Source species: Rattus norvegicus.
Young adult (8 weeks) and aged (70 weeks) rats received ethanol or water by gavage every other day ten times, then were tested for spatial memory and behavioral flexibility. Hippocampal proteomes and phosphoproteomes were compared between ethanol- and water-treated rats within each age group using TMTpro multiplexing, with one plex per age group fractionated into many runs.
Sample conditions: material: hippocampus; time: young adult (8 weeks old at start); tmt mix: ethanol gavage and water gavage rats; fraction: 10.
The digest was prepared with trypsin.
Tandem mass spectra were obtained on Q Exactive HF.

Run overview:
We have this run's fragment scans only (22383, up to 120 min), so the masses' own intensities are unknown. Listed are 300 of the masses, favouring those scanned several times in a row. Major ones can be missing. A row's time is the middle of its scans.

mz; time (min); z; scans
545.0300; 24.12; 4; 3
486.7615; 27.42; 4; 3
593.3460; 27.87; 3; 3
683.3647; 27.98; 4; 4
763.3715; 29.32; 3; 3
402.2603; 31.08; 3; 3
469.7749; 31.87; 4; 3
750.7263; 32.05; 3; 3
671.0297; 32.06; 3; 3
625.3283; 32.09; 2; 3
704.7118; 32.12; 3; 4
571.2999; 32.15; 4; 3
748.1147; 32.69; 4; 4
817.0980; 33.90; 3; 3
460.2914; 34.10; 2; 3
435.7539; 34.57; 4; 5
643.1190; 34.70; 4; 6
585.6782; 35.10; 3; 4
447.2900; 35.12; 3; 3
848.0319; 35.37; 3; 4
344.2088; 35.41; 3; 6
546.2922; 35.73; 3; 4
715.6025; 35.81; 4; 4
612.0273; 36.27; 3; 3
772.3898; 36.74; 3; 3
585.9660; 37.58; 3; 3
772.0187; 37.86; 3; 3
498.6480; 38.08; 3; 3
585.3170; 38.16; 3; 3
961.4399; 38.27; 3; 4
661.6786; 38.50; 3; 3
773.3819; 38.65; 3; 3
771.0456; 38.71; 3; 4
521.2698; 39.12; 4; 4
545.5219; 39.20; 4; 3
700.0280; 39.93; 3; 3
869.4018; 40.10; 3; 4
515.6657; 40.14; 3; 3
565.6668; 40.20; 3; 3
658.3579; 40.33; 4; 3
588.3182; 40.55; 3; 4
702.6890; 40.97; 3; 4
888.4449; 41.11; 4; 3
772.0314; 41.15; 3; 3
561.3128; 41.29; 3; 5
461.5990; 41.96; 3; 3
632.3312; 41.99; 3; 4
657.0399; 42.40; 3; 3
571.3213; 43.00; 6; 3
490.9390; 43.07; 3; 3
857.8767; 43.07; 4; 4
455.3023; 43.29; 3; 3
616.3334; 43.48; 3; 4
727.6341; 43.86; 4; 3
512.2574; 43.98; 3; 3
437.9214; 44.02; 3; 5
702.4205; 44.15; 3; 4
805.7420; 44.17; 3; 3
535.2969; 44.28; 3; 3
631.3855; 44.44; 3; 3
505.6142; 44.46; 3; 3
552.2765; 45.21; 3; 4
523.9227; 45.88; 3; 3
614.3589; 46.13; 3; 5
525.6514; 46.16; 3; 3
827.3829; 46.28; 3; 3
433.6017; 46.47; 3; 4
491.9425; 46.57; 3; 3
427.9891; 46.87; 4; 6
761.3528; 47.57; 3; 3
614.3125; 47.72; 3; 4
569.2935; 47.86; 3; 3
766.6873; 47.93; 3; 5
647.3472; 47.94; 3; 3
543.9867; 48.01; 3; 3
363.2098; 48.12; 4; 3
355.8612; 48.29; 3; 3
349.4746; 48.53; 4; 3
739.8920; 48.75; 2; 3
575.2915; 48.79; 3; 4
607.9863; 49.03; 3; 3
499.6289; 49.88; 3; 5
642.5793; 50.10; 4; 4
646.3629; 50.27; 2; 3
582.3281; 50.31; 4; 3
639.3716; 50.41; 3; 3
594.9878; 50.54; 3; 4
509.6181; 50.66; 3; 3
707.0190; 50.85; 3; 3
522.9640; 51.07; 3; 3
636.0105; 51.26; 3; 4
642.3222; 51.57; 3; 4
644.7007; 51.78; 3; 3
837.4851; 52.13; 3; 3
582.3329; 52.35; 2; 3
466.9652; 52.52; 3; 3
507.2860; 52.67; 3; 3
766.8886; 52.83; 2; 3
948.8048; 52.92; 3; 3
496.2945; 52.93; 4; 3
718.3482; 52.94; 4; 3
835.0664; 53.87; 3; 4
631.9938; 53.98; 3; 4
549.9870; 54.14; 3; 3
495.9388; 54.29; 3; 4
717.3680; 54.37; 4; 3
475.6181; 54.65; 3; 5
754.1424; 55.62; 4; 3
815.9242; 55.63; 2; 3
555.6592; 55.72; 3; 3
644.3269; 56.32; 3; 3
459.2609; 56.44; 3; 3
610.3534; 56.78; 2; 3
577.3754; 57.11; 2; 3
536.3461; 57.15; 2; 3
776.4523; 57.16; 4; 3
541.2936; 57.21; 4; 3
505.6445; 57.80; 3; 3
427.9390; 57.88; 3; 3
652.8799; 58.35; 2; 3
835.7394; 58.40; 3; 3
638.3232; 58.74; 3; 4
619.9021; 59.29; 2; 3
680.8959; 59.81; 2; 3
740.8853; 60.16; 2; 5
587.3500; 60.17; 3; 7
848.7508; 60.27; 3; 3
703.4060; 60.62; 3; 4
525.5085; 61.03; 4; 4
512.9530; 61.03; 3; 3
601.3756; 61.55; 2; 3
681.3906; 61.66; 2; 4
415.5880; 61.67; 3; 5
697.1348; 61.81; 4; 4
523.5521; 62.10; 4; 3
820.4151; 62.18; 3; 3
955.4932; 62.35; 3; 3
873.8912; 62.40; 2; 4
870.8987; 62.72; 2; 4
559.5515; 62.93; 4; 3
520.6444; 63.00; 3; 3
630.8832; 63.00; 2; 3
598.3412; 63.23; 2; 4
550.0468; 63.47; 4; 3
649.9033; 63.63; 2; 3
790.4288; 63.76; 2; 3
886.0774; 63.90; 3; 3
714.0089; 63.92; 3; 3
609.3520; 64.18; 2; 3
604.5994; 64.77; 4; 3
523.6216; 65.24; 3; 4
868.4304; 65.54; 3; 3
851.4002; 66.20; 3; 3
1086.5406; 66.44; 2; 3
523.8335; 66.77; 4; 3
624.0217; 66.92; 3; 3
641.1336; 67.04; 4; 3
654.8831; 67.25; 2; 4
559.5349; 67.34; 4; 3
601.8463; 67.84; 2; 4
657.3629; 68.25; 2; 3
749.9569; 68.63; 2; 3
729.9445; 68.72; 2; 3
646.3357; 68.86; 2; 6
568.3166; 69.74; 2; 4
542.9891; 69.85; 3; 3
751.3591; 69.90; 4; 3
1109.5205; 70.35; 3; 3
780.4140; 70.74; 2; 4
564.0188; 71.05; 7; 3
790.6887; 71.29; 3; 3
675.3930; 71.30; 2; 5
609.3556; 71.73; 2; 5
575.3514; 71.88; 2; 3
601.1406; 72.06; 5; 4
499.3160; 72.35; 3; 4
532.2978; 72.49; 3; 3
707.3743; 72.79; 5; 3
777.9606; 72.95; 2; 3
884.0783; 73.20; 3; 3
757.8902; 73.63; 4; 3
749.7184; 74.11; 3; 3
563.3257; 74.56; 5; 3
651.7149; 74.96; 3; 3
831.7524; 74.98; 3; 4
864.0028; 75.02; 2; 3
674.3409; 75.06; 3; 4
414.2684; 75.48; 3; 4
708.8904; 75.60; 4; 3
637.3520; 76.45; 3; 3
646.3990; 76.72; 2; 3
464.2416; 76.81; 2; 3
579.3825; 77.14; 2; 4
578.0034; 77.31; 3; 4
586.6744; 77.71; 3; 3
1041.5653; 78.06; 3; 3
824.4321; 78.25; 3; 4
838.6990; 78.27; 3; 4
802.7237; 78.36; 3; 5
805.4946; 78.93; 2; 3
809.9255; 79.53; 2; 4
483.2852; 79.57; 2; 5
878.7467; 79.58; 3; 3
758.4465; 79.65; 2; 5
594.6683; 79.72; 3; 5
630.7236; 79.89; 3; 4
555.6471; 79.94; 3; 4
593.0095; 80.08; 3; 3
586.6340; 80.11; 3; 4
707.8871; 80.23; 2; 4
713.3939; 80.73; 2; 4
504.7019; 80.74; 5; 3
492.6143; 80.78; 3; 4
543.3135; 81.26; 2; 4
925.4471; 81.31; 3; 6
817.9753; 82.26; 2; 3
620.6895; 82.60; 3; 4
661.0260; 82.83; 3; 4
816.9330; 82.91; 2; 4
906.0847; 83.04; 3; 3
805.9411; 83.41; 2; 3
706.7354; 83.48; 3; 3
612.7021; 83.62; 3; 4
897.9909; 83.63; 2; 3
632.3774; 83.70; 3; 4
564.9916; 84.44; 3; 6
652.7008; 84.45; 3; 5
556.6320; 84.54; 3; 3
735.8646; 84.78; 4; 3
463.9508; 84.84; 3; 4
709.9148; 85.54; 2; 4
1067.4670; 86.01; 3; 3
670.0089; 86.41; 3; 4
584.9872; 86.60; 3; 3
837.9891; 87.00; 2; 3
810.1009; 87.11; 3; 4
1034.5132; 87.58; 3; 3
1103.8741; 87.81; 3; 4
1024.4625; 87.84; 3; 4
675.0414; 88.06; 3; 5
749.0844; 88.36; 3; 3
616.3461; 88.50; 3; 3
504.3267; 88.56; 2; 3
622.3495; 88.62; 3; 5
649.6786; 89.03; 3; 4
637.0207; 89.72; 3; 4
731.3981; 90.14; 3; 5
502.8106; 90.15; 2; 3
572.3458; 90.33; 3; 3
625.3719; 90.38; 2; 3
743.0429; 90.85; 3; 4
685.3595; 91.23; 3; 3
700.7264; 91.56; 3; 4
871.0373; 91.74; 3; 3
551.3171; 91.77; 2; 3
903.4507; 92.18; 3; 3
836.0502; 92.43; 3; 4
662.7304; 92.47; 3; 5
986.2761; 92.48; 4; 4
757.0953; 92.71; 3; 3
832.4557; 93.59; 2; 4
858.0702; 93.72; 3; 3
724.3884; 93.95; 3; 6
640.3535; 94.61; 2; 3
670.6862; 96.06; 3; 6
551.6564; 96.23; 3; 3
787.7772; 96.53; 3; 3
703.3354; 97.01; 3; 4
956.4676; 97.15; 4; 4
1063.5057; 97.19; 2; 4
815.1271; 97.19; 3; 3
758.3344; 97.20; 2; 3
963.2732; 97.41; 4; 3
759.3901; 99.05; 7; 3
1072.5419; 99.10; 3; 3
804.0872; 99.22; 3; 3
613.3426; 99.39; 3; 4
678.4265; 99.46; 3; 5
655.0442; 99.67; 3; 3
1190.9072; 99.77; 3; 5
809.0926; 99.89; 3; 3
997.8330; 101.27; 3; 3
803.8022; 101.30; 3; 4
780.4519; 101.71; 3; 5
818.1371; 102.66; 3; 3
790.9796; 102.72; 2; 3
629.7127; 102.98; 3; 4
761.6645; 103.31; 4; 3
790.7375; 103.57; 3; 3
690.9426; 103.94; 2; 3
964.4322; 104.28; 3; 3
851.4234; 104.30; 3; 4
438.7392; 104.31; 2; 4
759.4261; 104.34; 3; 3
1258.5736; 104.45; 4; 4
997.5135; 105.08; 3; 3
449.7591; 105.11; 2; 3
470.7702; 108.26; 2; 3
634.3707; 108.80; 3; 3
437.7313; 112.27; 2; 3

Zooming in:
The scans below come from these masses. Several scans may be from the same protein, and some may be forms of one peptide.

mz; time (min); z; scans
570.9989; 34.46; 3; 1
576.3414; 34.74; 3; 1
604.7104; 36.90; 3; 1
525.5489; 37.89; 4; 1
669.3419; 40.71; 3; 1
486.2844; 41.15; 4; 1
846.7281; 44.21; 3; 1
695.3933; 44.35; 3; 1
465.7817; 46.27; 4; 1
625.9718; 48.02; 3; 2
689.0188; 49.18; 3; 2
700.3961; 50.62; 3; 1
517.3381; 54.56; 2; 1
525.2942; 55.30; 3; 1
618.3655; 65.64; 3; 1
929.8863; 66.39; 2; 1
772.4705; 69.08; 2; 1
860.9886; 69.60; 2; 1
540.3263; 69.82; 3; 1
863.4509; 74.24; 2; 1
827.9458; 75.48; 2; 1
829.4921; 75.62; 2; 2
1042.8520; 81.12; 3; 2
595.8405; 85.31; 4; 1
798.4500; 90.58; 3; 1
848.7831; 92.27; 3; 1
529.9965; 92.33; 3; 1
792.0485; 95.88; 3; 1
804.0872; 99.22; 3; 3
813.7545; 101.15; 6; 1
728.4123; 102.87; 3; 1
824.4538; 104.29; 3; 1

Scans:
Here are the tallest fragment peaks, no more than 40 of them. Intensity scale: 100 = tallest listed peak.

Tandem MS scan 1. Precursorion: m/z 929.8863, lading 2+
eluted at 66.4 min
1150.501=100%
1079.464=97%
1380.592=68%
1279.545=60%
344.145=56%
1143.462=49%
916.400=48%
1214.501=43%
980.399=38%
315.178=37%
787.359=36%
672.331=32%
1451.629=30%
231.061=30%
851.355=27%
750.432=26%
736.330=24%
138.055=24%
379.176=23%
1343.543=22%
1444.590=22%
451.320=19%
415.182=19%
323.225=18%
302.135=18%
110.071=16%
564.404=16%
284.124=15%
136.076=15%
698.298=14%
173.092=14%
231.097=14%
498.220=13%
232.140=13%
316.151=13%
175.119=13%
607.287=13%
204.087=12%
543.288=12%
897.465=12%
Candidate: DDIATEAYEDELDM(+15.99)GR - very strong
Protein: Metabotropic glycine receptor (Gpr158, D4A6L0)
Peak labels: 136.076 (imm. Y), 175.119 (y1), 231.061 (b2), 232.140 (y2), 284.124 (ATE-H2O internal), 302.135 (ATE internal), 315.178 (y3-CH4SO), 316.151 (a3), 344.145 (b3), 379.176 (y3), 415.182 (b4), 498.220 (b5-H2O), 543.288 (y5-CH4SO), 607.287 (y5), 672.331 (y6-CH4SO), 698.298 (b7-H2O), 736.330 (y6), 787.359 (y7-CH4SO), 851.355 (y7), 916.400 (y8-CH4SO), 980.399 (y8), 1079.464 (y9-CH4SO), 1143.462 (y9), 1150.501 (y10-CH4SO), 1214.501 (y10), 1279.545 (y11-CH4SO), 1343.543 (y11), 1380.592 (y12-CH4SO), 1444.590 (y12), 1451.629 (y13-CH4SO)

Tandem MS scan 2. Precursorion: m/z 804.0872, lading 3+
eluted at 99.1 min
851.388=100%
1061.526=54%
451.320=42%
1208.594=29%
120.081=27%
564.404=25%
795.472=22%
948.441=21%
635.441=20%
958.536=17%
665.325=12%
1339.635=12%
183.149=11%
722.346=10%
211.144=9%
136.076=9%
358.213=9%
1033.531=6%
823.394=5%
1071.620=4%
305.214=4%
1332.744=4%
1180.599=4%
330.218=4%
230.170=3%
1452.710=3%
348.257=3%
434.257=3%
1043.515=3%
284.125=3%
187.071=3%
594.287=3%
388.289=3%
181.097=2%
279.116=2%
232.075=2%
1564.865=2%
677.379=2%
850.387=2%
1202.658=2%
Candidate: (+304.21)-EC(+57.02)AGEPLFMLYC(+57.02)AIK(+304.21) - very strong
Protein: Plexin-A1 (Plxna1, A0A8I6AGW9)
Peak labels: 120.081 (imm. F), 136.076 (imm. Y), 183.149 (PL-CO internal), 187.071 (GE internal), 211.144 (PL internal), 232.075 (C(+57.02)A internal), 279.116 (FM internal), 284.125 (GEP internal), 305.214 (tag ion), 358.213 (PLF internal), 434.257 (b1), 451.320 (y1), 564.404 (y2), 594.287 (b2), 635.441 (y3), 665.325 (b3), 722.346 (b4), 795.472 (y4), 823.394 (a5), 851.388 (b5), 948.441 (b6), 958.536 (y5), 1033.531 (a7), 1043.515 (b7-H2O), 1061.526 (b7), 1071.620 (y6), 1180.599 (a8), 1202.658 (y7), 1208.594 (b8), 1339.635 (b9), 1452.710 (b10)

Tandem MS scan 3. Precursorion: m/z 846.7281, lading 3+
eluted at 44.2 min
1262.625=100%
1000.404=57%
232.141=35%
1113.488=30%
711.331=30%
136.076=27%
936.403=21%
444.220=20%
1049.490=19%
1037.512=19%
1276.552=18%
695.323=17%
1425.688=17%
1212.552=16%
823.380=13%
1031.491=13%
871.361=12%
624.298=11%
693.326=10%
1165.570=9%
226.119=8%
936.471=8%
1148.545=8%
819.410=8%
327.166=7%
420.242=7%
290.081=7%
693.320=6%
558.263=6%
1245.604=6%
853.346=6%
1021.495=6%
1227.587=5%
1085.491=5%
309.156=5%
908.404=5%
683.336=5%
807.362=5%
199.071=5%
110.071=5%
Candidate: (+304.21)-DM(+15.99)GSC(+57.02)EIYPQTIQHNPN(+0.98)GR - very strong
Protein: Coatomer subunit beta' (Copb2, O35142)
Peak labels: 110.071 (imm. H), 136.076 (imm. Y), 226.119 (PQ internal), 232.141 (y2), 290.081 (C(+57.02)E internal), 309.156 (PQT-H2O internal), 327.166 (PQT internal), 420.242 (b1), 444.220 (y4), 558.263 (y5), 624.298 (b3), 683.336 (a4), 693.320 (b4-H2O), 695.323 (y6), 711.331 (b4), 807.362 (b5-CH4SO), 823.380 (y7), 853.346 (b5-H2O), 871.361 (b5), 936.403 (b6-CH4SO), 936.471 (y8), 1000.404 (b6), 1037.512 (y9), 1049.490 (b7-CH4SO), 1085.491 (a7), 1113.488 (b7), 1148.545 (y10-NH3), 1165.570 (y10), 1212.552 (b8-CH4SO), 1245.604 (y11-NH3), 1262.625 (y11), 1276.552 (b8), 1425.688 (y12)

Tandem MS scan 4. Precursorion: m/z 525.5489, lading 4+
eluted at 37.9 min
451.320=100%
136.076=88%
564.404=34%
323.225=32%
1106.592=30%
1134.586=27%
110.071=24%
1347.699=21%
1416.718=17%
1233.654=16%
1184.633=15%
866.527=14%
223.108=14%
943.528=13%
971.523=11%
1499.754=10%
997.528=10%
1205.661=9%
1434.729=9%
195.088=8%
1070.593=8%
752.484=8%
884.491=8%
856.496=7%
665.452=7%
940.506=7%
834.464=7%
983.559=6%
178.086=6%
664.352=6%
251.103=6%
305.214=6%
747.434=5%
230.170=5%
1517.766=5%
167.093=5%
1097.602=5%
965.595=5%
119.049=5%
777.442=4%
Candidate: (+304.21)-YSNSALGHVNSTIK(+304.21) - very strong
Protein: Reticulon-4 (Rtn4, Q9JK11)
Peak labels: 110.071 (imm. H), 136.076 (imm. Y), 167.093 (GH-CO internal), 195.088 (GH internal), 305.214 (tag ion), 451.320 (y1), 564.404 (y2), 665.452 (y3), 752.484 (y4), 866.527 (y5), 940.506 (b6), 965.595 (y6), 997.528 (b7), 1106.592 (a8), 1134.586 (b8), 1205.661 (a9), 1233.654 (b9), 1347.699 (b10), 1416.718 (b11-H2O), 1434.729 (b11), 1517.766 (b12-H2O)

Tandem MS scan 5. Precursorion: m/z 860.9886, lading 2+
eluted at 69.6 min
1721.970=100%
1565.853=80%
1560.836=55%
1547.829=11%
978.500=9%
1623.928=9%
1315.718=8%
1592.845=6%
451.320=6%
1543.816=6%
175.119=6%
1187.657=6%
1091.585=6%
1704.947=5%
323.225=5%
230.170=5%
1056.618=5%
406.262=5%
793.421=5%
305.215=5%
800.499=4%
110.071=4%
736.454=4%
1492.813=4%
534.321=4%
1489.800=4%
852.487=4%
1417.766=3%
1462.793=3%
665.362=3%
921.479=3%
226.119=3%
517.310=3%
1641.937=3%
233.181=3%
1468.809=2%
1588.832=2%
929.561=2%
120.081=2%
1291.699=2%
Candidate: (+304.21)-TQMQQGLISIAAR - very strong
Protein: Ral GTPase-activating protein subunit alpha-1 (Ralgapa1, O55007)
Peak labels: 175.119 (y1), 305.215 (tag ion), 406.262 (b1), 517.310 (y5), 534.321 (b2), 665.362 (b3), 793.421 (b4), 800.499 (y8), 921.479 (b5), 978.500 (b6), 1056.618 (y10), 1091.585 (b7), 1187.657 (y11), 1291.699 (b9), 1315.718 (y12)

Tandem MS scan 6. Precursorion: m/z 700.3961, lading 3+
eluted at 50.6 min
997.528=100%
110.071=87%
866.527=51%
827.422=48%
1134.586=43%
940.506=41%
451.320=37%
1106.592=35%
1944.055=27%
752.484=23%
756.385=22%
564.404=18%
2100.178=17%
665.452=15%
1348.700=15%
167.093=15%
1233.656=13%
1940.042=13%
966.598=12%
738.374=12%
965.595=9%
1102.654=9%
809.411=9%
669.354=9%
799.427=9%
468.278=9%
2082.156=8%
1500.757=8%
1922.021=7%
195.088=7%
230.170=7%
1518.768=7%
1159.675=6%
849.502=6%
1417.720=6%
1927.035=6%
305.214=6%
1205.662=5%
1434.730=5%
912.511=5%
The same neutral mass as scan 4, in a different charge state, but 13 min later. Recurring here: that scan's b9, b11, y1, y2, y3, y4, y5 and y6.
Candidate: (+304.21)-YSNSALGHVNSTIK(+304.21) - very strong
Protein: Reticulon-4 (Rtn4, Q9JK11)
Peak labels: 110.071 (imm. H), 167.093 (GH-CO internal), 195.088 (GH internal), 305.214 (tag ion), 451.320 (y1), 468.278 (b1), 564.404 (y2), 665.452 (y3), 669.354 (b3), 738.374 (b4-H2O), 752.484 (y4), 756.385 (b4), 799.427 (a5), 809.411 (b5-H2O), 827.422 (b5), 849.502 (y5-NH3), 866.527 (y5), 912.511 (a6), 940.506 (b6), 965.595 (y6), 997.528 (b7), 1102.654 (y7), 1106.592 (a8), 1134.586 (b8), 1159.675 (y8), 1205.662 (a9), 1233.656 (b9), 1434.730 (b11)

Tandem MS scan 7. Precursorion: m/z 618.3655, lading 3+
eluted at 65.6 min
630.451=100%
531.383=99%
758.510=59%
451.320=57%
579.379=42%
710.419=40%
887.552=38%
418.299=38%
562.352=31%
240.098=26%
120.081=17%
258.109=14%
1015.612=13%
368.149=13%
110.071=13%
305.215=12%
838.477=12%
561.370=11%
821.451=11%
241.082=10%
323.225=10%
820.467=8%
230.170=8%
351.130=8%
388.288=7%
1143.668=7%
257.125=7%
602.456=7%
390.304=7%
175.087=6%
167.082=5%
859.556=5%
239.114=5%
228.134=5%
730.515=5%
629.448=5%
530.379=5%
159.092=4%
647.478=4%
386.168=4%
Candidate: (+304.21)-LLVQEQQMQK(+304.21) - very strong
Protein: RAS protein activator like 2 (Rasal2, A0A8I6ABU3)
Peak labels: 228.134 (VQ internal), 240.098 (QE-H2O internal), 257.125 (QQ internal), 258.109 (QE internal), 305.215 (tag ion), 386.168 (QEQ internal), 390.304 (a1), 418.299 (b1), 451.320 (y1), 531.383 (b2), 561.370 (y2-H2O), 562.352 (y2-NH3), 579.379 (y2), 602.456 (a3), 630.451 (b3), 710.419 (y3), 730.515 (a4), 758.510 (b4), 820.467 (y4-H2O), 821.451 (y4-NH3), 838.477 (y4), 859.556 (a5), 887.552 (b5), 1015.612 (b6), 1143.668 (b7)

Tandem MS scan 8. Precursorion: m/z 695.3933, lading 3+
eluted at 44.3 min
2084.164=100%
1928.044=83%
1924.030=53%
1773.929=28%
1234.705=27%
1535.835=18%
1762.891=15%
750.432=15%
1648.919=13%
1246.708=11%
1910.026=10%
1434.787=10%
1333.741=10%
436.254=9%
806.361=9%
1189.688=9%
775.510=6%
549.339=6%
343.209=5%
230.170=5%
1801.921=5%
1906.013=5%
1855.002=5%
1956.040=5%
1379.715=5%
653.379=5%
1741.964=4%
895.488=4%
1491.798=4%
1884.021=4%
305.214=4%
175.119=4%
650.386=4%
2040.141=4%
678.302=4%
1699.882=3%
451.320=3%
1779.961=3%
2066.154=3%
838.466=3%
Candidate: (+304.21)-MITTSGPTSEK(+304.21)PAR - very strong
Protein: Mitogen-activated protein kinase kinase kinase 7 (Map3k7, P0C8E4)
Peak labels: 175.119 (y1), 305.214 (tag ion), 343.209 (y3), 436.254 (b1), 549.339 (b2), 650.386 (b3), 750.432 (TSEK(+304.21) internal), 775.510 (y4), 838.466 (b5), 895.488 (b6), 1189.688 (y8), 1246.708 (y9), 1333.741 (y10), 1434.787 (y11), 1535.835 (y12), 1648.919 (y13), 1741.964 (b11), 2084.164 (parent)

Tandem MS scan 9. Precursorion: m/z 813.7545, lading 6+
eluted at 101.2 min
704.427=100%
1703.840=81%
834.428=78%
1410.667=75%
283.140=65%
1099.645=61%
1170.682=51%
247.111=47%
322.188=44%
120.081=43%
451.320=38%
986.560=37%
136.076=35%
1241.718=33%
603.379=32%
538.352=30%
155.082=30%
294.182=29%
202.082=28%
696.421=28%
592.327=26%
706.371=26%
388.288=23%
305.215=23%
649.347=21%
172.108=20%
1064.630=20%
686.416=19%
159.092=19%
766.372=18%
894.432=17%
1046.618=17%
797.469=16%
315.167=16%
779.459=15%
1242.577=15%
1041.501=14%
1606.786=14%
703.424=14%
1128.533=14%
Candidate: (+304.21)-TADGGQISLDWFDNNNSAC(+57.02)YVDASTRPTILLLPGLTGTSK(+304.21) - weak
Protein: Phospholipase ABHD3 (Abhd3, D4A3D4), if the peptide is right
Peak labels: 120.081 (imm. F), 136.076 (imm. Y), 159.092 (imm. W), 305.215 (tag ion), 451.320 (y1), 538.352 (y2), 592.327 (b3), 649.347 (b4), 696.421 (y4), 706.371 (b5), 779.459 (y5-H2O), 797.469 (y5), 834.428 (b6), 1046.618 (y8-H2O), 1064.630 (y8)

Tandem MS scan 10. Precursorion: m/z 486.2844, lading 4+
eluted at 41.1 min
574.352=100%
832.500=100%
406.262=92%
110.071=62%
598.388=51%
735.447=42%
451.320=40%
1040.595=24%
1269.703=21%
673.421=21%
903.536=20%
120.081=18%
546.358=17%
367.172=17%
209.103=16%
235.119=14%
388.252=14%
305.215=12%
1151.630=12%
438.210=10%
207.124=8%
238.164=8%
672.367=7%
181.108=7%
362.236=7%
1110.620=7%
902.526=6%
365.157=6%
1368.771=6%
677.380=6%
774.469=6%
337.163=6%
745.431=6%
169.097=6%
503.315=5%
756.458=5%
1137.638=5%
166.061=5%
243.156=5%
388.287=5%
Candidate: (+304.21)-TPAVTQHAPHFK(+304.21) - very strong
Protein: Thioredoxin-dependent peroxide reductase, mitochondrial (Prdx3, Q9Z0V6)
Peak labels: 110.071 (imm. H), 120.081 (imm. F), 169.097 (PA internal), 181.108 (HA-CO internal), 207.124 (PH-CO internal), 209.103 (HA internal), 235.119 (PH internal), 305.215 (tag ion), 337.163 (QHA internal), 367.172 (TQH internal), 406.262 (b1), 438.210 (TQHA internal), 451.320 (y1), 503.315 (b2), 546.358 (a3), 574.352 (b3), 598.388 (y2), 673.421 (b4), 735.447 (y3), 756.458 (b5-H2O), 774.469 (b5), 832.500 (y4), 902.526 (b6), 903.536 (y5), 1040.595 (y6), 1110.620 (b8), 1151.630 (y7-NH3), 1269.703 (y8), 1368.771 (y9)

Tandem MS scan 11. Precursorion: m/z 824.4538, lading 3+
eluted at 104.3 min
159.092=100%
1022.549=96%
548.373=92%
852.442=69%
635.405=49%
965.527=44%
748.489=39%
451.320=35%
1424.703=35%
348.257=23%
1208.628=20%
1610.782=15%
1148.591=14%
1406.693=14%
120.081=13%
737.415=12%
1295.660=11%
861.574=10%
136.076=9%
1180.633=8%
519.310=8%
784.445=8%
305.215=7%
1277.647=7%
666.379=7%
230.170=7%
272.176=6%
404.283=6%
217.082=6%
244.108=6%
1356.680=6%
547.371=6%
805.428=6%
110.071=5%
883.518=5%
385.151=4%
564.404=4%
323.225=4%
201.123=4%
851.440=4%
Candidate: (+304.21)-VDFADIGWSEWIISPK(+304.21) - very strong
Protein: Bone morphogenetic protein 3 (Bmp3, P49002)
Peak labels: 120.081 (imm. F), 159.092 (imm. W), 201.123 (IS internal), 217.082 (SE internal), 244.108 (GW internal), 305.215 (tag ion), 404.283 (b1), 451.320 (y1), 519.310 (b2), 548.373 (y2), 635.405 (y3), 666.379 (b3), 737.415 (b4), 748.489 (y4), 852.442 (b5), 861.574 (y5), 965.527 (b6), 1022.549 (b7), 1180.633 (a8), 1208.628 (b8), 1277.647 (b9-H2O), 1295.660 (b9), 1406.693 (b10-H2O), 1424.703 (b10), 1610.782 (b11)

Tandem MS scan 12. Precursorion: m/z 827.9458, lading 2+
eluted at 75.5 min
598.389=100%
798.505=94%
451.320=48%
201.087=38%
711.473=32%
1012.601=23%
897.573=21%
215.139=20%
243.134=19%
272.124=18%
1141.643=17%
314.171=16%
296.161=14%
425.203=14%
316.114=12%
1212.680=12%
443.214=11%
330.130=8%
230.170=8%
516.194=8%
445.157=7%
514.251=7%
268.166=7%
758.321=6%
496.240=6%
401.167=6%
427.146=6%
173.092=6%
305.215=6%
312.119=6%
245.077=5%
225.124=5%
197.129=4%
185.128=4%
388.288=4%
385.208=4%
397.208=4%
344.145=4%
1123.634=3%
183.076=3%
Candidate: ELAEAEDVSIFK(+304.21) - very strong
Protein: ATP synthase F(0) complex subunit e, mitochondrial (Atp5me, P29419)
Peak labels: 173.092 (AE-CO internal), 183.076 (AE-H2O internal), 185.128 (LA internal), 201.087 (AE internal), 215.139 (a2), 225.124 (b2-H2O), 243.134 (b2), 245.077 (ED internal), 272.124 (AEA internal), 296.161 (b3-H2O), 305.215 (tag ion), 312.119 (EAE-H2O internal), 314.171 (b3), 316.114 (AED internal), 330.130 (EAE internal), 344.145 (EDV internal), 385.208 (LAEA internal), 401.167 (AEAE internal), 425.203 (b4-H2O), 443.214 (b4), 445.157 (EAED internal), 451.320 (y1), 496.240 (b5-H2O), 514.251 (b5), 598.389 (y2), 711.473 (y3), 758.321 (b7), 798.505 (y4), 897.573 (y5), 1012.601 (y6), 1123.634 (y7-H2O), 1141.643 (y7), 1212.680 (y8)

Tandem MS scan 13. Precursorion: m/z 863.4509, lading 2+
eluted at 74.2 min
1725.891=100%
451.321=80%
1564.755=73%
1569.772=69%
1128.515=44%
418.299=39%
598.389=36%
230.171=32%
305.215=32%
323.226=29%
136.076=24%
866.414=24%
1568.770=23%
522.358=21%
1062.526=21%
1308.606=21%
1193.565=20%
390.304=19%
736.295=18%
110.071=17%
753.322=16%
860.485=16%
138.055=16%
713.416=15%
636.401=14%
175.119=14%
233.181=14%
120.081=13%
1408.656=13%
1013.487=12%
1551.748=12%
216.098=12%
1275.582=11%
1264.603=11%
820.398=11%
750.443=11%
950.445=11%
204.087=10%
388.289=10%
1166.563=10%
Candidate: (+304.21)-IC(+57.02)C(+57.02)QFDFK(+304.21) - very strong
Protein: Alpha-mannosidase (Man2a2, A0A0G2JWG1)
Peak labels: 120.081 (imm. F), 305.215 (tag ion), 390.304 (a1), 418.299 (b1), 451.321 (y1), 598.389 (y2), 713.416 (y3), 860.485 (y4), 866.414 (b4), 1013.487 (b5), 1128.515 (b6), 1275.582 (b7), 1308.606 (y7), 1725.891 (parent)

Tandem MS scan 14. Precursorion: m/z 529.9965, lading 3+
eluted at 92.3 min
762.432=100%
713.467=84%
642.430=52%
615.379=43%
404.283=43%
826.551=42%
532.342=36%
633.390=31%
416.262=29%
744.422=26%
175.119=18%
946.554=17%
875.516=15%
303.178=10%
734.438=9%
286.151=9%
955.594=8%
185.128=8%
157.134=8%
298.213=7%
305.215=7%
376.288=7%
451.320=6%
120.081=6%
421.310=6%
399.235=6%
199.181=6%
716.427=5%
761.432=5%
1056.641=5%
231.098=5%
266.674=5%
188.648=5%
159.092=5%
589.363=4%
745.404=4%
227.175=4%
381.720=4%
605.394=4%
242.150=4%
Candidate: (+304.21)-VQTEIALLLQR - very strong
Protein: Mitogen-activated protein kinase kinase kinase 7 (Map3k7, P0C8E4)
Peak labels: 157.134 (IA-CO internal), 175.119 (y1), 185.128 (IA internal), 199.181 (LL-CO internal), 227.175 (LL internal), 231.098 (TE internal), 242.150 (LQ internal), 286.151 (y2-NH3), 298.213 (IAL internal), 303.178 (y2), 305.215 (tag ion), 376.288 (a1), 399.235 (y3-NH3), 404.283 (b1), 416.262 (y3), 532.342 (b2), 605.394 (a3), 615.379 (b3-H2O), 633.390 (b3), 642.430 (y5), 713.467 (y6), 734.438 (a4), 744.422 (b4-H2O), 745.404 (b4-NH3), 762.432 (b4), 826.551 (y7), 875.516 (b5), 946.554 (b6), 955.594 (y8), 1056.641 (y9)

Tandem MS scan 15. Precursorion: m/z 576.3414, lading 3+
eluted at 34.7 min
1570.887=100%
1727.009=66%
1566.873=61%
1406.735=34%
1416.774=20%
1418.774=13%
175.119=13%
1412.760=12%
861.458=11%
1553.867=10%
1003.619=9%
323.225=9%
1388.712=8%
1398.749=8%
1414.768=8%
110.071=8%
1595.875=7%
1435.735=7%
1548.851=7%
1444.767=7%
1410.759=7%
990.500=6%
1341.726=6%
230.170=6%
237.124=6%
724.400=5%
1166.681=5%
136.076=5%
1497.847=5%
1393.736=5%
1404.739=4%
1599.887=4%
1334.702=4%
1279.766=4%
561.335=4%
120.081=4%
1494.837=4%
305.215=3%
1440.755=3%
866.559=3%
Candidate: (+304.21)-K(+304.21)EHYLSSVR - strong
Protein: Plexin-A1 (Plxna1, A0A8I6AGW9)
Peak labels: 110.071 (imm. H), 136.076 (imm. Y), 175.119 (y1), 305.215 (tag ion), 561.335 (y5), 724.400 (y6), 861.458 (y7), 866.559 (b2), 990.500 (y8), 1003.619 (b3), 1166.681 (b4), 1279.766 (b5), 1727.009 (parent)

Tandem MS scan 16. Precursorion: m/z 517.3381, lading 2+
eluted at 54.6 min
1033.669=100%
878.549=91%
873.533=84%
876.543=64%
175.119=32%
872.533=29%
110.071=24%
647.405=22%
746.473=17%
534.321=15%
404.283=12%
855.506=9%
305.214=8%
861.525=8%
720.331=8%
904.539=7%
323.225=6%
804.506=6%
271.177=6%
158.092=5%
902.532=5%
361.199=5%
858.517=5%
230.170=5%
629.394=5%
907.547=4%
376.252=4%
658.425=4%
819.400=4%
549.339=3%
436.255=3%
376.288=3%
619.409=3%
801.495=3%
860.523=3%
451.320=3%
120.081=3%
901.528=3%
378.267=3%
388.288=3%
Candidate: (+304.21)-AASIVLR - very strong
Protein: Rap guanine nucleotide exchange factor 4 (Rapgef4, D3KR63)
Peak labels: 158.092 (y1-NH3), 175.119 (y1), 271.177 (y2-NH3), 305.214 (tag ion), 376.252 (b1), 534.321 (b3), 619.409 (a4), 629.394 (b4-H2O), 647.405 (b4), 658.425 (y6), 746.473 (b5), 1033.669 (parent)

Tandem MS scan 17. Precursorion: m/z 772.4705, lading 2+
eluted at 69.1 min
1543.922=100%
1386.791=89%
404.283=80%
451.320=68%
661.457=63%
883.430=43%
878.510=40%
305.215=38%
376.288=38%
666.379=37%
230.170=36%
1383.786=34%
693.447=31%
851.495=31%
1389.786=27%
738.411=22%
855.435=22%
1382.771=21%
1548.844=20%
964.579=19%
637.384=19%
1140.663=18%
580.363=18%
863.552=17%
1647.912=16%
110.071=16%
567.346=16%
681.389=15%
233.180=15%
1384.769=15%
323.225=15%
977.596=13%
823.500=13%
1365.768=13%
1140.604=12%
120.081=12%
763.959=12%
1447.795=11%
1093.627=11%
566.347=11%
Candidate: (+304.21)-VYNGILEK(+304.21) - very strong
Protein: Stromal interaction molecule 2 (Stim2, A0A8I6A6S4)
Peak labels: 305.215 (tag ion), 376.288 (a1), 404.283 (b1), 451.320 (y1), 567.346 (b2), 580.363 (y2), 681.389 (b3), 693.447 (y3), 738.411 (b4), 763.959 (parent-NH3++), 823.500 (a5), 851.495 (b5), 863.552 (y5), 964.579 (b6), 977.596 (y6), 1093.627 (b7), 1140.663 (y7)
Probably mixed in: (+304.21)-VFDGC(+57.02)PLK(+304.21) [z=2] - 661.457 (y3), 666.379 (b3), 878.510 (y5), 883.430 (b5), 1140.604 (y7)

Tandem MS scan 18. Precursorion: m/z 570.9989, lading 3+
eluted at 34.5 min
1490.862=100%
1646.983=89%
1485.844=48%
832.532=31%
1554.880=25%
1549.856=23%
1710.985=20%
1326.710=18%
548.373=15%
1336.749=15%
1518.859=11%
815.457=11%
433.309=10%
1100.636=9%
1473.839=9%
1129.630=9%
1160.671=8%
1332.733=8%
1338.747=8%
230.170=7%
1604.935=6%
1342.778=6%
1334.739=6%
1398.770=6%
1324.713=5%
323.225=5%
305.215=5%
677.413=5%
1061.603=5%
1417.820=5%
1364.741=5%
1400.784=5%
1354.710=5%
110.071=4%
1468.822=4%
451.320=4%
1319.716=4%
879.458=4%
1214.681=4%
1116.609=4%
Candidate: (+304.21)-M(+15.99)VVNDAGRPK(+304.21) - moderate
Protein: Heat shock cognate 71 kDa protein (Hspa8, P63018), if the peptide is right
Peak labels: 305.215 (tag ion), 433.309 (y1-H2O), 451.320 (y1), 548.373 (y2), 815.457 (b5-CH4SO), 832.532 (y5), 879.458 (b5), 1061.603 (y7), 1160.671 (y8), 1710.985 (parent)

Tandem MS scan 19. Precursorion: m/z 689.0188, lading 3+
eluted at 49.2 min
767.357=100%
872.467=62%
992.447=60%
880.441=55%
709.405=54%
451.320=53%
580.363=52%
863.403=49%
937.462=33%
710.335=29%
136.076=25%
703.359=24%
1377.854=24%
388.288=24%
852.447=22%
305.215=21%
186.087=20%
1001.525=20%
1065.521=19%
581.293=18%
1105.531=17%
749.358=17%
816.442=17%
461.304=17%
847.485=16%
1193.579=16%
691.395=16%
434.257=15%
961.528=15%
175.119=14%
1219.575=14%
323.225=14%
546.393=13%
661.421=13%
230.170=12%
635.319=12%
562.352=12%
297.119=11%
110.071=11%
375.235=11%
Candidate: (+304.21)-EM(+15.99)EGLGQQYEEK(+304.21) - very strong
Protein: Myosin-11 (Fragments) (Myh11, Q63862)
Peak labels: 136.076 (imm. Y), 186.087 (GQ internal), 305.215 (tag ion), 434.257 (b1), 451.320 (y1), 562.352 (y2-H2O), 580.363 (y2), 581.293 (b2), 691.395 (y3-H2O), 703.359 (b4-CH4SO), 709.405 (y3), 710.335 (b3), 767.357 (b4), 816.442 (b5-CH4SO), 852.447 (a5), 872.467 (y4), 880.441 (b5), 937.462 (b6), 1001.525 (b7-CH4SO), 1065.521 (b7), 1193.579 (b8)

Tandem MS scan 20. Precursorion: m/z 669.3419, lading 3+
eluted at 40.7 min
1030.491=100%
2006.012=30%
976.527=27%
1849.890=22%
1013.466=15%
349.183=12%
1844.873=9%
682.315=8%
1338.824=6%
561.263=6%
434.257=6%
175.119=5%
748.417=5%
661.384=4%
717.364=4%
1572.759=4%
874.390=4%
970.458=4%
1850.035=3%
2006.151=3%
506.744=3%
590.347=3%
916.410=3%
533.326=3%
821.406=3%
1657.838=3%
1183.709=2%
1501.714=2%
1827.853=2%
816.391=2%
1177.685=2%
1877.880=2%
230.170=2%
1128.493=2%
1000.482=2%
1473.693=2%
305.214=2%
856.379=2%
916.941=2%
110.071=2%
Candidate: (+304.21)-EVGASLDPSERPDSSR - very strong
Protein: Metabotropic glycine receptor (Gpr158, D4A6L0)
Peak labels: 175.119 (y1), 305.214 (tag ion), 349.183 (y3), 434.257 (b1), 506.744 (y9-H2O++), 533.326 (b2), 561.263 (y5), 590.347 (b3), 661.384 (b4), 682.315 (PSERPD internal), 717.364 (y6), 748.417 (b5), 916.410 (y8-NH3), 976.527 (b7), 1013.466 (y9-NH3), 1030.491 (y9), 1128.493 (y10-NH3), 1473.693 (y14), 1572.759 (y15), 1657.838 (b13), 2006.012 (parent)

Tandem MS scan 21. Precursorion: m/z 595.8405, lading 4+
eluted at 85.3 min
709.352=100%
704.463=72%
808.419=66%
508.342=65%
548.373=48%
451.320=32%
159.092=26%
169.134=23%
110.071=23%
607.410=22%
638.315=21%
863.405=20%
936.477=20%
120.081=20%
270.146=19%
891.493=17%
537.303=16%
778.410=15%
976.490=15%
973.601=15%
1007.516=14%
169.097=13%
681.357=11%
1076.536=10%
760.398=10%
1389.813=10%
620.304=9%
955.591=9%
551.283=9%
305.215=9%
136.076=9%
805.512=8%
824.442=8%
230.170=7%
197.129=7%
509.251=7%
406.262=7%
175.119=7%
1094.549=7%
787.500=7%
Candidate: (+304.21)-MDSAVQASLSLPATPVGK(+304.21) - very strong
Protein: Nuclear distribution protein nudE-like 1 (Ndel1, Q78PB6)
Peak labels: 169.097 (PA internal), 169.134 (PV-CO internal), 197.129 (PV internal), 270.146 (PAT internal), 305.215 (tag ion), 451.320 (y1), 508.342 (y2), 551.283 (b2), 607.410 (y3), 620.304 (b3-H2O), 638.315 (b3), 681.357 (a4), 704.463 (y4), 709.352 (b4), 787.500 (y5-H2O), 805.512 (y5), 808.419 (b5), 936.477 (b6), 955.591 (y7-H2O), 973.601 (y7), 1007.516 (b7), 1076.536 (b8-H2O), 1094.549 (b8)

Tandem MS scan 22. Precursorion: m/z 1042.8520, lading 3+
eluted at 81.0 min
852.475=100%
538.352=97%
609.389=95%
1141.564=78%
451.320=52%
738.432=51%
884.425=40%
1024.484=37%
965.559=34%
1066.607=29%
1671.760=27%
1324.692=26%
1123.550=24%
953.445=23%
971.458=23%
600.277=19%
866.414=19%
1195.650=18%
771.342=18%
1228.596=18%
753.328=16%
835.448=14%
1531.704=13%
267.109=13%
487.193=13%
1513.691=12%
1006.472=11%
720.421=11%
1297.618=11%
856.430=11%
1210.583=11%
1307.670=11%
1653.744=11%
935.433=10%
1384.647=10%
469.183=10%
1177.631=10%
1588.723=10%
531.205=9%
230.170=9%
Candidate: EHGYLGNLSAVSSSEGTIEETLNEASK(+304.21) - very strong
Protein: Reticulon-4 (Rtn4, Q9JK11)
Peak labels: 267.109 (b2), 451.320 (y1), 469.183 (b4-H2O), 487.193 (b4), 538.352 (y2), 600.277 (b5), 609.389 (y3), 720.421 (y4-H2O), 738.432 (y4), 753.328 (b7-H2O), 771.342 (b7), 835.448 (y5-NH3), 852.475 (y5), 856.430 (a8), 866.414 (b8-H2O), 884.425 (b8), 953.445 (b9-H2O), 965.559 (y6), 971.458 (b9), 1024.484 (b10-H2O), 1066.607 (y7), 1123.550 (b11-H2O), 1141.564 (b11), 1177.631 (y8-H2O), 1195.650 (y8), 1210.583 (b12-H2O), 1228.596 (b12), 1297.618 (b13-H2O), 1307.670 (y9-NH3), 1324.692 (y9), 1384.647 (b14-H2O), 1513.691 (b15-H2O), 1531.704 (b15), 1588.723 (b16), 1671.760 (b17-H2O)

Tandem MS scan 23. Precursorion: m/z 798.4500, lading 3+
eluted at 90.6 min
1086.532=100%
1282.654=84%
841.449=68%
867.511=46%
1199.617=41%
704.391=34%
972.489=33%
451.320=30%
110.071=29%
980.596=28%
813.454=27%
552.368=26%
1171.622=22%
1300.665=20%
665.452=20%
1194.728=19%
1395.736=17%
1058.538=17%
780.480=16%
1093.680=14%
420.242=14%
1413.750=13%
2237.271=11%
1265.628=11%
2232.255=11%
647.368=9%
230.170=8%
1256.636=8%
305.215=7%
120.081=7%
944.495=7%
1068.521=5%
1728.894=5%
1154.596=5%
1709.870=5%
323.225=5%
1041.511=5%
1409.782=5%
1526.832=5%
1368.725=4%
Candidate: (+304.21)-N(+0.98)GGLGHMNITLLSDLTK(+304.21) - very strong
Protein: Thioredoxin-dependent peroxide reductase, mitochondrial (Prdx3, Q9Z0V6)
Peak labels: 110.071 (imm. H), 305.215 (tag ion), 420.242 (b1), 451.320 (y1), 552.368 (y2), 647.368 (b4), 665.452 (y3), 704.391 (b5), 780.480 (y4), 813.454 (a6), 841.449 (b6), 867.511 (y5), 944.495 (a7), 972.489 (b7), 980.596 (y6), 1058.538 (a8), 1068.521 (b8-H2O), 1086.532 (b8), 1093.680 (y7), 1171.622 (a9), 1194.728 (y8), 1199.617 (b9), 1282.654 (b10-H2O), 1300.665 (b10), 1395.736 (b11-H2O), 1413.750 (b11), 1526.832 (b12), 1728.894 (b14)

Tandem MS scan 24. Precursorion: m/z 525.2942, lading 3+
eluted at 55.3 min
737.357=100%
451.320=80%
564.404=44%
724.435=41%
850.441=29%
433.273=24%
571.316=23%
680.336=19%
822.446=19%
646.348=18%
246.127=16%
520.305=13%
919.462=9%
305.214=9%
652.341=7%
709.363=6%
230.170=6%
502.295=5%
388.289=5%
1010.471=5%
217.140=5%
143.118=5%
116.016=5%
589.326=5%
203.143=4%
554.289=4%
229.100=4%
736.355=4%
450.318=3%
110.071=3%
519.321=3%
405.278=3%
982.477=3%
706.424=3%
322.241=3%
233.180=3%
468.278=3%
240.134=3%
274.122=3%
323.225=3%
Candidate: (+304.21)-QSC(+57.02)GLC(+57.02)LK(+304.21) - very strong
Protein: Plexin-A1 (Plxna1, A0A8I6AGW9)
Peak labels: 246.127 (LC(+57.02)-CO internal), 274.122 (LC(+57.02) internal), 305.214 (tag ion), 405.278 (a1), 433.273 (b1), 451.320 (y1), 502.295 (b2-H2O), 520.305 (b2), 564.404 (y2), 652.341 (a3), 680.336 (b3), 706.424 (y3-H2O), 709.363 (a4), 724.435 (y3), 737.357 (b4), 822.446 (a5), 850.441 (b5), 982.477 (a6), 1010.471 (b6)

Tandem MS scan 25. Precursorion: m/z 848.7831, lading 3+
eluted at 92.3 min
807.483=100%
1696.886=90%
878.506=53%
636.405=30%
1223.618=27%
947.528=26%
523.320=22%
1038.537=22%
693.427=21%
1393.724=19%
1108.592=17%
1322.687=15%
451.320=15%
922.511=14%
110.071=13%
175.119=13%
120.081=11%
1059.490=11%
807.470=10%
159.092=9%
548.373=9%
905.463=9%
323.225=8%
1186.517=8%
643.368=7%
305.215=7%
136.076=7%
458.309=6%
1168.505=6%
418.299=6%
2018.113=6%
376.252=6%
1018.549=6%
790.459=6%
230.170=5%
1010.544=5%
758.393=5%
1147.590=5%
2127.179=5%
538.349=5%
Candidate: (+304.21)-AFIGNAC(+57.02)IAVDWDPTALHLR - very strong
Protein: ubiquitinyl hydrolase 1 (Usp32, A0ABK0LXJ2)
Peak labels: 110.071 (imm. H), 120.081 (imm. F), 159.092 (imm. W), 175.119 (y1), 305.215 (tag ion), 376.252 (b1), 523.320 (b2), 538.349 (y4), 636.405 (b3), 693.427 (b4), 790.459 (y7-NH3), 807.470 (b5), 807.483 (y7), 878.506 (b6), 922.511 (y8), 1010.544 (a7), 1038.537 (b7), 1108.592 (y9), 1223.618 (y10), 1322.687 (y11), 1393.724 (y12)

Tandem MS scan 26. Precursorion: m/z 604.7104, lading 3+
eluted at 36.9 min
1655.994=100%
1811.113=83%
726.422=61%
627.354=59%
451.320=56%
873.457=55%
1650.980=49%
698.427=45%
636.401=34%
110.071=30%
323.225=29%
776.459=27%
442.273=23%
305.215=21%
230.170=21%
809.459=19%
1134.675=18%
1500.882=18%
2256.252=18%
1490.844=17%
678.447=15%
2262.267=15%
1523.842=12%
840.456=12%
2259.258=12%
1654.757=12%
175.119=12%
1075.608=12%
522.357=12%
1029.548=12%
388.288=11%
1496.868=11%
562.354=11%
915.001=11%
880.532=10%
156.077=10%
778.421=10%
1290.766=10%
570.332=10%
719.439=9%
Candidate: (+304.21)-K(+304.21)GPQDGVAK(+304.21) - strong
Protein: Tetratricopeptide repeat protein 17 (Ttc17, B5DEL3)
Peak labels: 305.215 (tag ion), 451.320 (y1), 522.357 (y2), 678.447 (y4), 1075.608 (y8), 1134.675 (b5), 1290.766 (b7)

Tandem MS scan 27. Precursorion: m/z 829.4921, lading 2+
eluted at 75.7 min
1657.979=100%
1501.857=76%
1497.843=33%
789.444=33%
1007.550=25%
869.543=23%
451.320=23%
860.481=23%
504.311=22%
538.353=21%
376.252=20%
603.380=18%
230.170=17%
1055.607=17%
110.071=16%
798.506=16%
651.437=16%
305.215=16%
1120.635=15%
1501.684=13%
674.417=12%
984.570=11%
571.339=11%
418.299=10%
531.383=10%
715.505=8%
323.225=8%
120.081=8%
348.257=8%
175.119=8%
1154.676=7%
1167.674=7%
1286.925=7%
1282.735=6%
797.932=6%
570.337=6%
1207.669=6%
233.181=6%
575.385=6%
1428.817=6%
Candidate: (+304.21)-AQVADAFLSK(+304.21) - very strong
Protein: Conserved oligomeric Golgi complex subunit 6 (Cog6, Q68FP9)
Peak labels: 120.081 (imm. F), 305.215 (tag ion), 348.257 (a1), 376.252 (b1), 451.320 (y1), 504.311 (b2), 538.353 (y2), 575.385 (a3), 603.380 (b3), 651.437 (y3), 674.417 (b4), 789.444 (b5), 798.506 (y4), 860.481 (b6), 869.543 (y5), 984.570 (y6), 1007.550 (b7), 1055.607 (y7), 1120.635 (b8), 1154.676 (y8), 1207.669 (b9), 1282.735 (y9), 1657.979 (parent)

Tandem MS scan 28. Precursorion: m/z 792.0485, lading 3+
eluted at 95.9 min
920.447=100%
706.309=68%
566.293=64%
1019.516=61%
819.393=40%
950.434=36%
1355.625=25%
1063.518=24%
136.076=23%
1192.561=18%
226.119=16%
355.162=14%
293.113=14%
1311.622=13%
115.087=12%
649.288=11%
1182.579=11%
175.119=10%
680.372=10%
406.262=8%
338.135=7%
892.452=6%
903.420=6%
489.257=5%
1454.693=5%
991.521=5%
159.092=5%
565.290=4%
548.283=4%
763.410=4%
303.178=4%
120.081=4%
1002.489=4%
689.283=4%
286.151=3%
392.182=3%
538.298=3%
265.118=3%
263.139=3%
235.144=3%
Candidate: (+304.21)-TC(+57.02)PQEVYELMLGC(+57.02)WQR - very strong
Protein: BDNF/NT-3 growth factors receptor (Ntrk2, Q63604)
Peak labels: 136.076 (imm. Y), 159.092 (imm. W), 175.119 (y1), 226.119 (PQ internal), 235.144 (VY-CO internal), 263.139 (VY internal), 265.118 (YE-CO internal), 286.151 (y2-NH3), 293.113 (YE internal), 303.178 (y2), 355.162 (PQE internal), 392.182 (EVY internal), 406.262 (b1), 489.257 (y3), 538.298 (a2), 548.283 (b2-H2O), 566.293 (b2), 649.288 (y4), 689.283 (y5-NH3), 706.309 (y5), 819.393 (y6), 892.452 (a5), 903.420 (b5-NH3), 920.447 (b5), 950.434 (y7), 991.521 (a6), 1002.489 (b6-NH3), 1019.516 (b6), 1063.518 (y8), 1182.579 (b7), 1192.561 (y9), 1311.622 (b8), 1355.625 (y10), 1454.693 (y11)

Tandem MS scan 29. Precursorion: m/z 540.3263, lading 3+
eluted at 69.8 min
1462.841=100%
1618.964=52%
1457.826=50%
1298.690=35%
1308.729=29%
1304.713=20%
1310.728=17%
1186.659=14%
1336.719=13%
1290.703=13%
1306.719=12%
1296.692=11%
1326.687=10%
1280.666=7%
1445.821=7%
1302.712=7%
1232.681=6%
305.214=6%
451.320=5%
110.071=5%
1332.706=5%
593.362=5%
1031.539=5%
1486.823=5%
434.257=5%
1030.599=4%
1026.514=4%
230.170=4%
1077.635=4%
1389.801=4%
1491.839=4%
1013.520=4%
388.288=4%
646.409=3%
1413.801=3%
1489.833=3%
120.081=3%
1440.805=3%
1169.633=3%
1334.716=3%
Candidate: no confident match

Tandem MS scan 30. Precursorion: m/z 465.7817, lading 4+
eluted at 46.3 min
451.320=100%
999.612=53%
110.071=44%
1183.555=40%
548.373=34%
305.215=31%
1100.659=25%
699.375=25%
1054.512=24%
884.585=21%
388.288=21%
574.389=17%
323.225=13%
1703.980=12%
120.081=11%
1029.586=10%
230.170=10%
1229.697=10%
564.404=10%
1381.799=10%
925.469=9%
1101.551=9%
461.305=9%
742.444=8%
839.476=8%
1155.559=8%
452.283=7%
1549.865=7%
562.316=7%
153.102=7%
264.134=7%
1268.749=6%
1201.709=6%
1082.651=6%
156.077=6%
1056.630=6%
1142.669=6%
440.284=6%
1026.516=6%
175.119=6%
Candidate: (+304.21)-FK(+304.21)DSEPPK(+304.21) - moderate
Protein: NALCN channel auxiliary factor 2 (Nalf2, D4A4E6), if the peptide is right
Peak labels: 120.081 (imm. F), 305.215 (tag ion), 451.320 (y1), 452.283 (b1), 548.373 (y2), 884.585 (b2), 999.612 (b3)

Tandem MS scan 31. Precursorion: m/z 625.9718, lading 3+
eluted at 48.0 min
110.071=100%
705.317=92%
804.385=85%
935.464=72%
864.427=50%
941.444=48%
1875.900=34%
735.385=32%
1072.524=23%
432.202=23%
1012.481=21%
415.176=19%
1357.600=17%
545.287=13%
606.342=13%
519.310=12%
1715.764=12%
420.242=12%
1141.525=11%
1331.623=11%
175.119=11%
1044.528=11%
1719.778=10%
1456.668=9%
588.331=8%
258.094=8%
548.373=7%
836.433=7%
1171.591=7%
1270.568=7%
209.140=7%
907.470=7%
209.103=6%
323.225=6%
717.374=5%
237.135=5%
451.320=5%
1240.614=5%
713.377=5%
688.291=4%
Candidate: (+304.21)-DVSEEAHVC(+57.02)LPC(+57.02)R - very strong
Protein: Metabotropic glycine receptor (Gpr158, D4A6L0)
Peak labels: 110.071 (imm. H), 175.119 (y1), 209.103 (AH internal), 209.140 (HV-CO internal), 237.135 (HV internal), 415.176 (y3-NH3), 420.242 (b1), 432.202 (y3), 519.310 (b2), 545.287 (y4), 588.331 (b3-H2O), 606.342 (b3), 688.291 (y5-NH3), 705.317 (y5), 717.374 (b4-H2O), 735.385 (b4), 804.385 (y6), 836.433 (a5), 864.427 (b5), 907.470 (a6), 935.464 (b6), 941.444 (y7), 1012.481 (y8), 1044.528 (a7), 1072.524 (b7), 1141.525 (y9), 1171.591 (b8), 1270.568 (y10), 1331.623 (b9), 1357.600 (y11), 1456.668 (y12), 1875.900 (parent)

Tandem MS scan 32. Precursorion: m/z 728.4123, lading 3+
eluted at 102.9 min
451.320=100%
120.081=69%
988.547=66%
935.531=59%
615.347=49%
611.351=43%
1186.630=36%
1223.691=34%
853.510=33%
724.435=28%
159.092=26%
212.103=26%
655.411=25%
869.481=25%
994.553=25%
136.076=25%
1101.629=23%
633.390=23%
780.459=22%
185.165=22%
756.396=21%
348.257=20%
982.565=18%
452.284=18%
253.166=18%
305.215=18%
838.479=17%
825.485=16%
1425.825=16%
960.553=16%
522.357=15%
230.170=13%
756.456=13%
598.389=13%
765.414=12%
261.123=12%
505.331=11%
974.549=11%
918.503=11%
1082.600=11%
Candidate: (+304.21)-FYLPYIFPNLC(+57.02)K(+304.21) - very strong
Protein: Ral GTPase-activating protein subunit alpha-1 (Ralgapa1, O55007)
Peak labels: 120.081 (imm. F), 136.076 (imm. Y), 212.103 (PN internal), 261.123 (PY internal), 305.215 (tag ion), 451.320 (y1), 452.284 (b1), 611.351 (y2), 615.347 (b2), 724.435 (y3), 825.485 (b4), 838.479 (y4), 918.503 (y5-NH3), 935.531 (y5), 960.553 (a5), 988.547 (b5), 1082.600 (y6), 1101.629 (b6)

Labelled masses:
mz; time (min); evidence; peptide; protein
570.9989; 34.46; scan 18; (+304.21)-M(+15.99)VVNDAGRPK(+304.21) (uncertain); Hspa8, if the peptide is right
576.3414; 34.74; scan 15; (+304.21)-K(+304.21)EHYLSSVR; Plxna1
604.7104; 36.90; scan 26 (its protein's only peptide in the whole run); (+304.21)-K(+304.21)GPQDGVAK(+304.21); Ttc17 (rests on one peptide)
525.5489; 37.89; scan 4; (+304.21)-YSNSALGHVNSTIK(+304.21); Rtn4
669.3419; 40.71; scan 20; (+304.21)-EVGASLDPSERPDSSR; Gpr158
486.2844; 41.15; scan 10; (+304.21)-TPAVTQHAPHFK(+304.21); Prdx3
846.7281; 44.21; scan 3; (+304.21)-DM(+15.99)GSC(+57.02)EIYPQTIQHNPN(+0.98)GR; Copb2
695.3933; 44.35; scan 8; (+304.21)-MITTSGPTSEK(+304.21)PAR; Map3k7
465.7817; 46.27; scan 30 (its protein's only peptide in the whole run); (+304.21)-FK(+304.21)DSEPPK(+304.21) (uncertain); Nalf2, if the peptide is right (rests on one peptide)
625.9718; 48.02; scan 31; (+304.21)-DVSEEAHVC(+57.02)LPC(+57.02)R; Gpr158
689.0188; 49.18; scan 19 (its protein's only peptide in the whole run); (+304.21)-EM(+15.99)EGLGQQYEEK(+304.21); Myh11 (rests on one peptide)
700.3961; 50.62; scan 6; (+304.21)-YSNSALGHVNSTIK(+304.21); Rtn4
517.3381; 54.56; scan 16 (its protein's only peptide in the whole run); (+304.21)-AASIVLR; Rapgef4 (rests on one peptide)
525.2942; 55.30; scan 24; (+304.21)-QSC(+57.02)GLC(+57.02)LK(+304.21); Plxna1
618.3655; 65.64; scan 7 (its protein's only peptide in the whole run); (+304.21)-LLVQEQQMQK(+304.21); Rasal2 (rests on one peptide)
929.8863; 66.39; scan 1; DDIATEAYEDELDM(+15.99)GR; Gpr158
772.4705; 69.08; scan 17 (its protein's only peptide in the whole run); (+304.21)-VYNGILEK(+304.21); Stim2 (rests on one peptide)
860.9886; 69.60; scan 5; (+304.21)-TQMQQGLISIAAR; Ralgapa1
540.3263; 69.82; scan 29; no label; -
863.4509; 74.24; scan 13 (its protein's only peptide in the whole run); (+304.21)-IC(+57.02)C(+57.02)QFDFK(+304.21); Man2a2 (rests on one peptide)
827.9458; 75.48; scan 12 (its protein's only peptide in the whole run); ELAEAEDVSIFK(+304.21); Atp5me (rests on one peptide)
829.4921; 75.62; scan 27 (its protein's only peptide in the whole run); (+304.21)-AQVADAFLSK(+304.21); Cog6 (rests on one peptide)
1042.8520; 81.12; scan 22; EHGYLGNLSAVSSSEGTIEETLNEASK(+304.21); Rtn4
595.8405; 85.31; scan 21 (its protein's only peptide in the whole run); (+304.21)-MDSAVQASLSLPATPVGK(+304.21); Ndel1 (rests on one peptide)
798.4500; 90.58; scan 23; (+304.21)-N(+0.98)GGLGHMNITLLSDLTK(+304.21); Prdx3
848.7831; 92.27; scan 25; (+304.21)-AFIGNAC(+57.02)IAVDWDPTALHLR; Usp32
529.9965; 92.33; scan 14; (+304.21)-VQTEIALLLQR; Map3k7
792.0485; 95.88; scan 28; (+304.21)-TC(+57.02)PQEVYELMLGC(+57.02)WQR; Ntrk2
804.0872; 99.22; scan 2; (+304.21)-EC(+57.02)AGEPLFMLYC(+57.02)AIK(+304.21); Plxna1
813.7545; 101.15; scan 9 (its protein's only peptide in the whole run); (+304.21)-TADGGQISLDWFDNNNSAC(+57.02)YVDASTRPTILLLPGLTGTSK(+304.21) (uncertain); Abhd3, if the peptide is right (rests on one peptide)
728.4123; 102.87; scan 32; (+304.21)-FYLPYIFPNLC(+57.02)K(+304.21); Ralgapa1
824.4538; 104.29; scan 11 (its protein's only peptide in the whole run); (+304.21)-VDFADIGWSEWIISPK(+304.21); Bmp3 (rests on one peptide)

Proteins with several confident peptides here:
- Scans 1, 20 and 31: 3 peptides of Metabotropic glycine receptor (Gpr158, D4A6L0). These scans cover residues 21-36, 384-396 and 676-691 of its 1202 residues.
- Scans 2, 15 and 24: 3 peptides of Plexin-A1 (Plxna1, A0A8I6AGW9). These scans cover residues 255-263, 913-920 and 1554-1568 of its 1995 residues.
- Scans 4, 6 and 22: 2 peptides of Reticulon-4 (Rtn4, Q9JK11). These scans cover residues 236-262 and 1062-1075 of its 1163 residues.
- Scans 5 and 32: 2 peptides of Ral GTPase-activating protein subunit alpha-1 (Ralgapa1, O55007). These scans cover residues 247-258 and 1494-1506 of its 2035 residues.
- Scans 8 and 14: 2 peptides of Mitogen-activated protein kinase kinase kinase 7 (Map3k7, P0C8E4). These scans cover residues 464-477 and 536-546 of its 606 residues.
- Scans 10 and 23: 2 peptides of Thioredoxin-dependent peroxide reductase, mitochondrial (Prdx3, Q9Z0V6). These scans cover residues 63-74 and 151-167 of its 257 residues.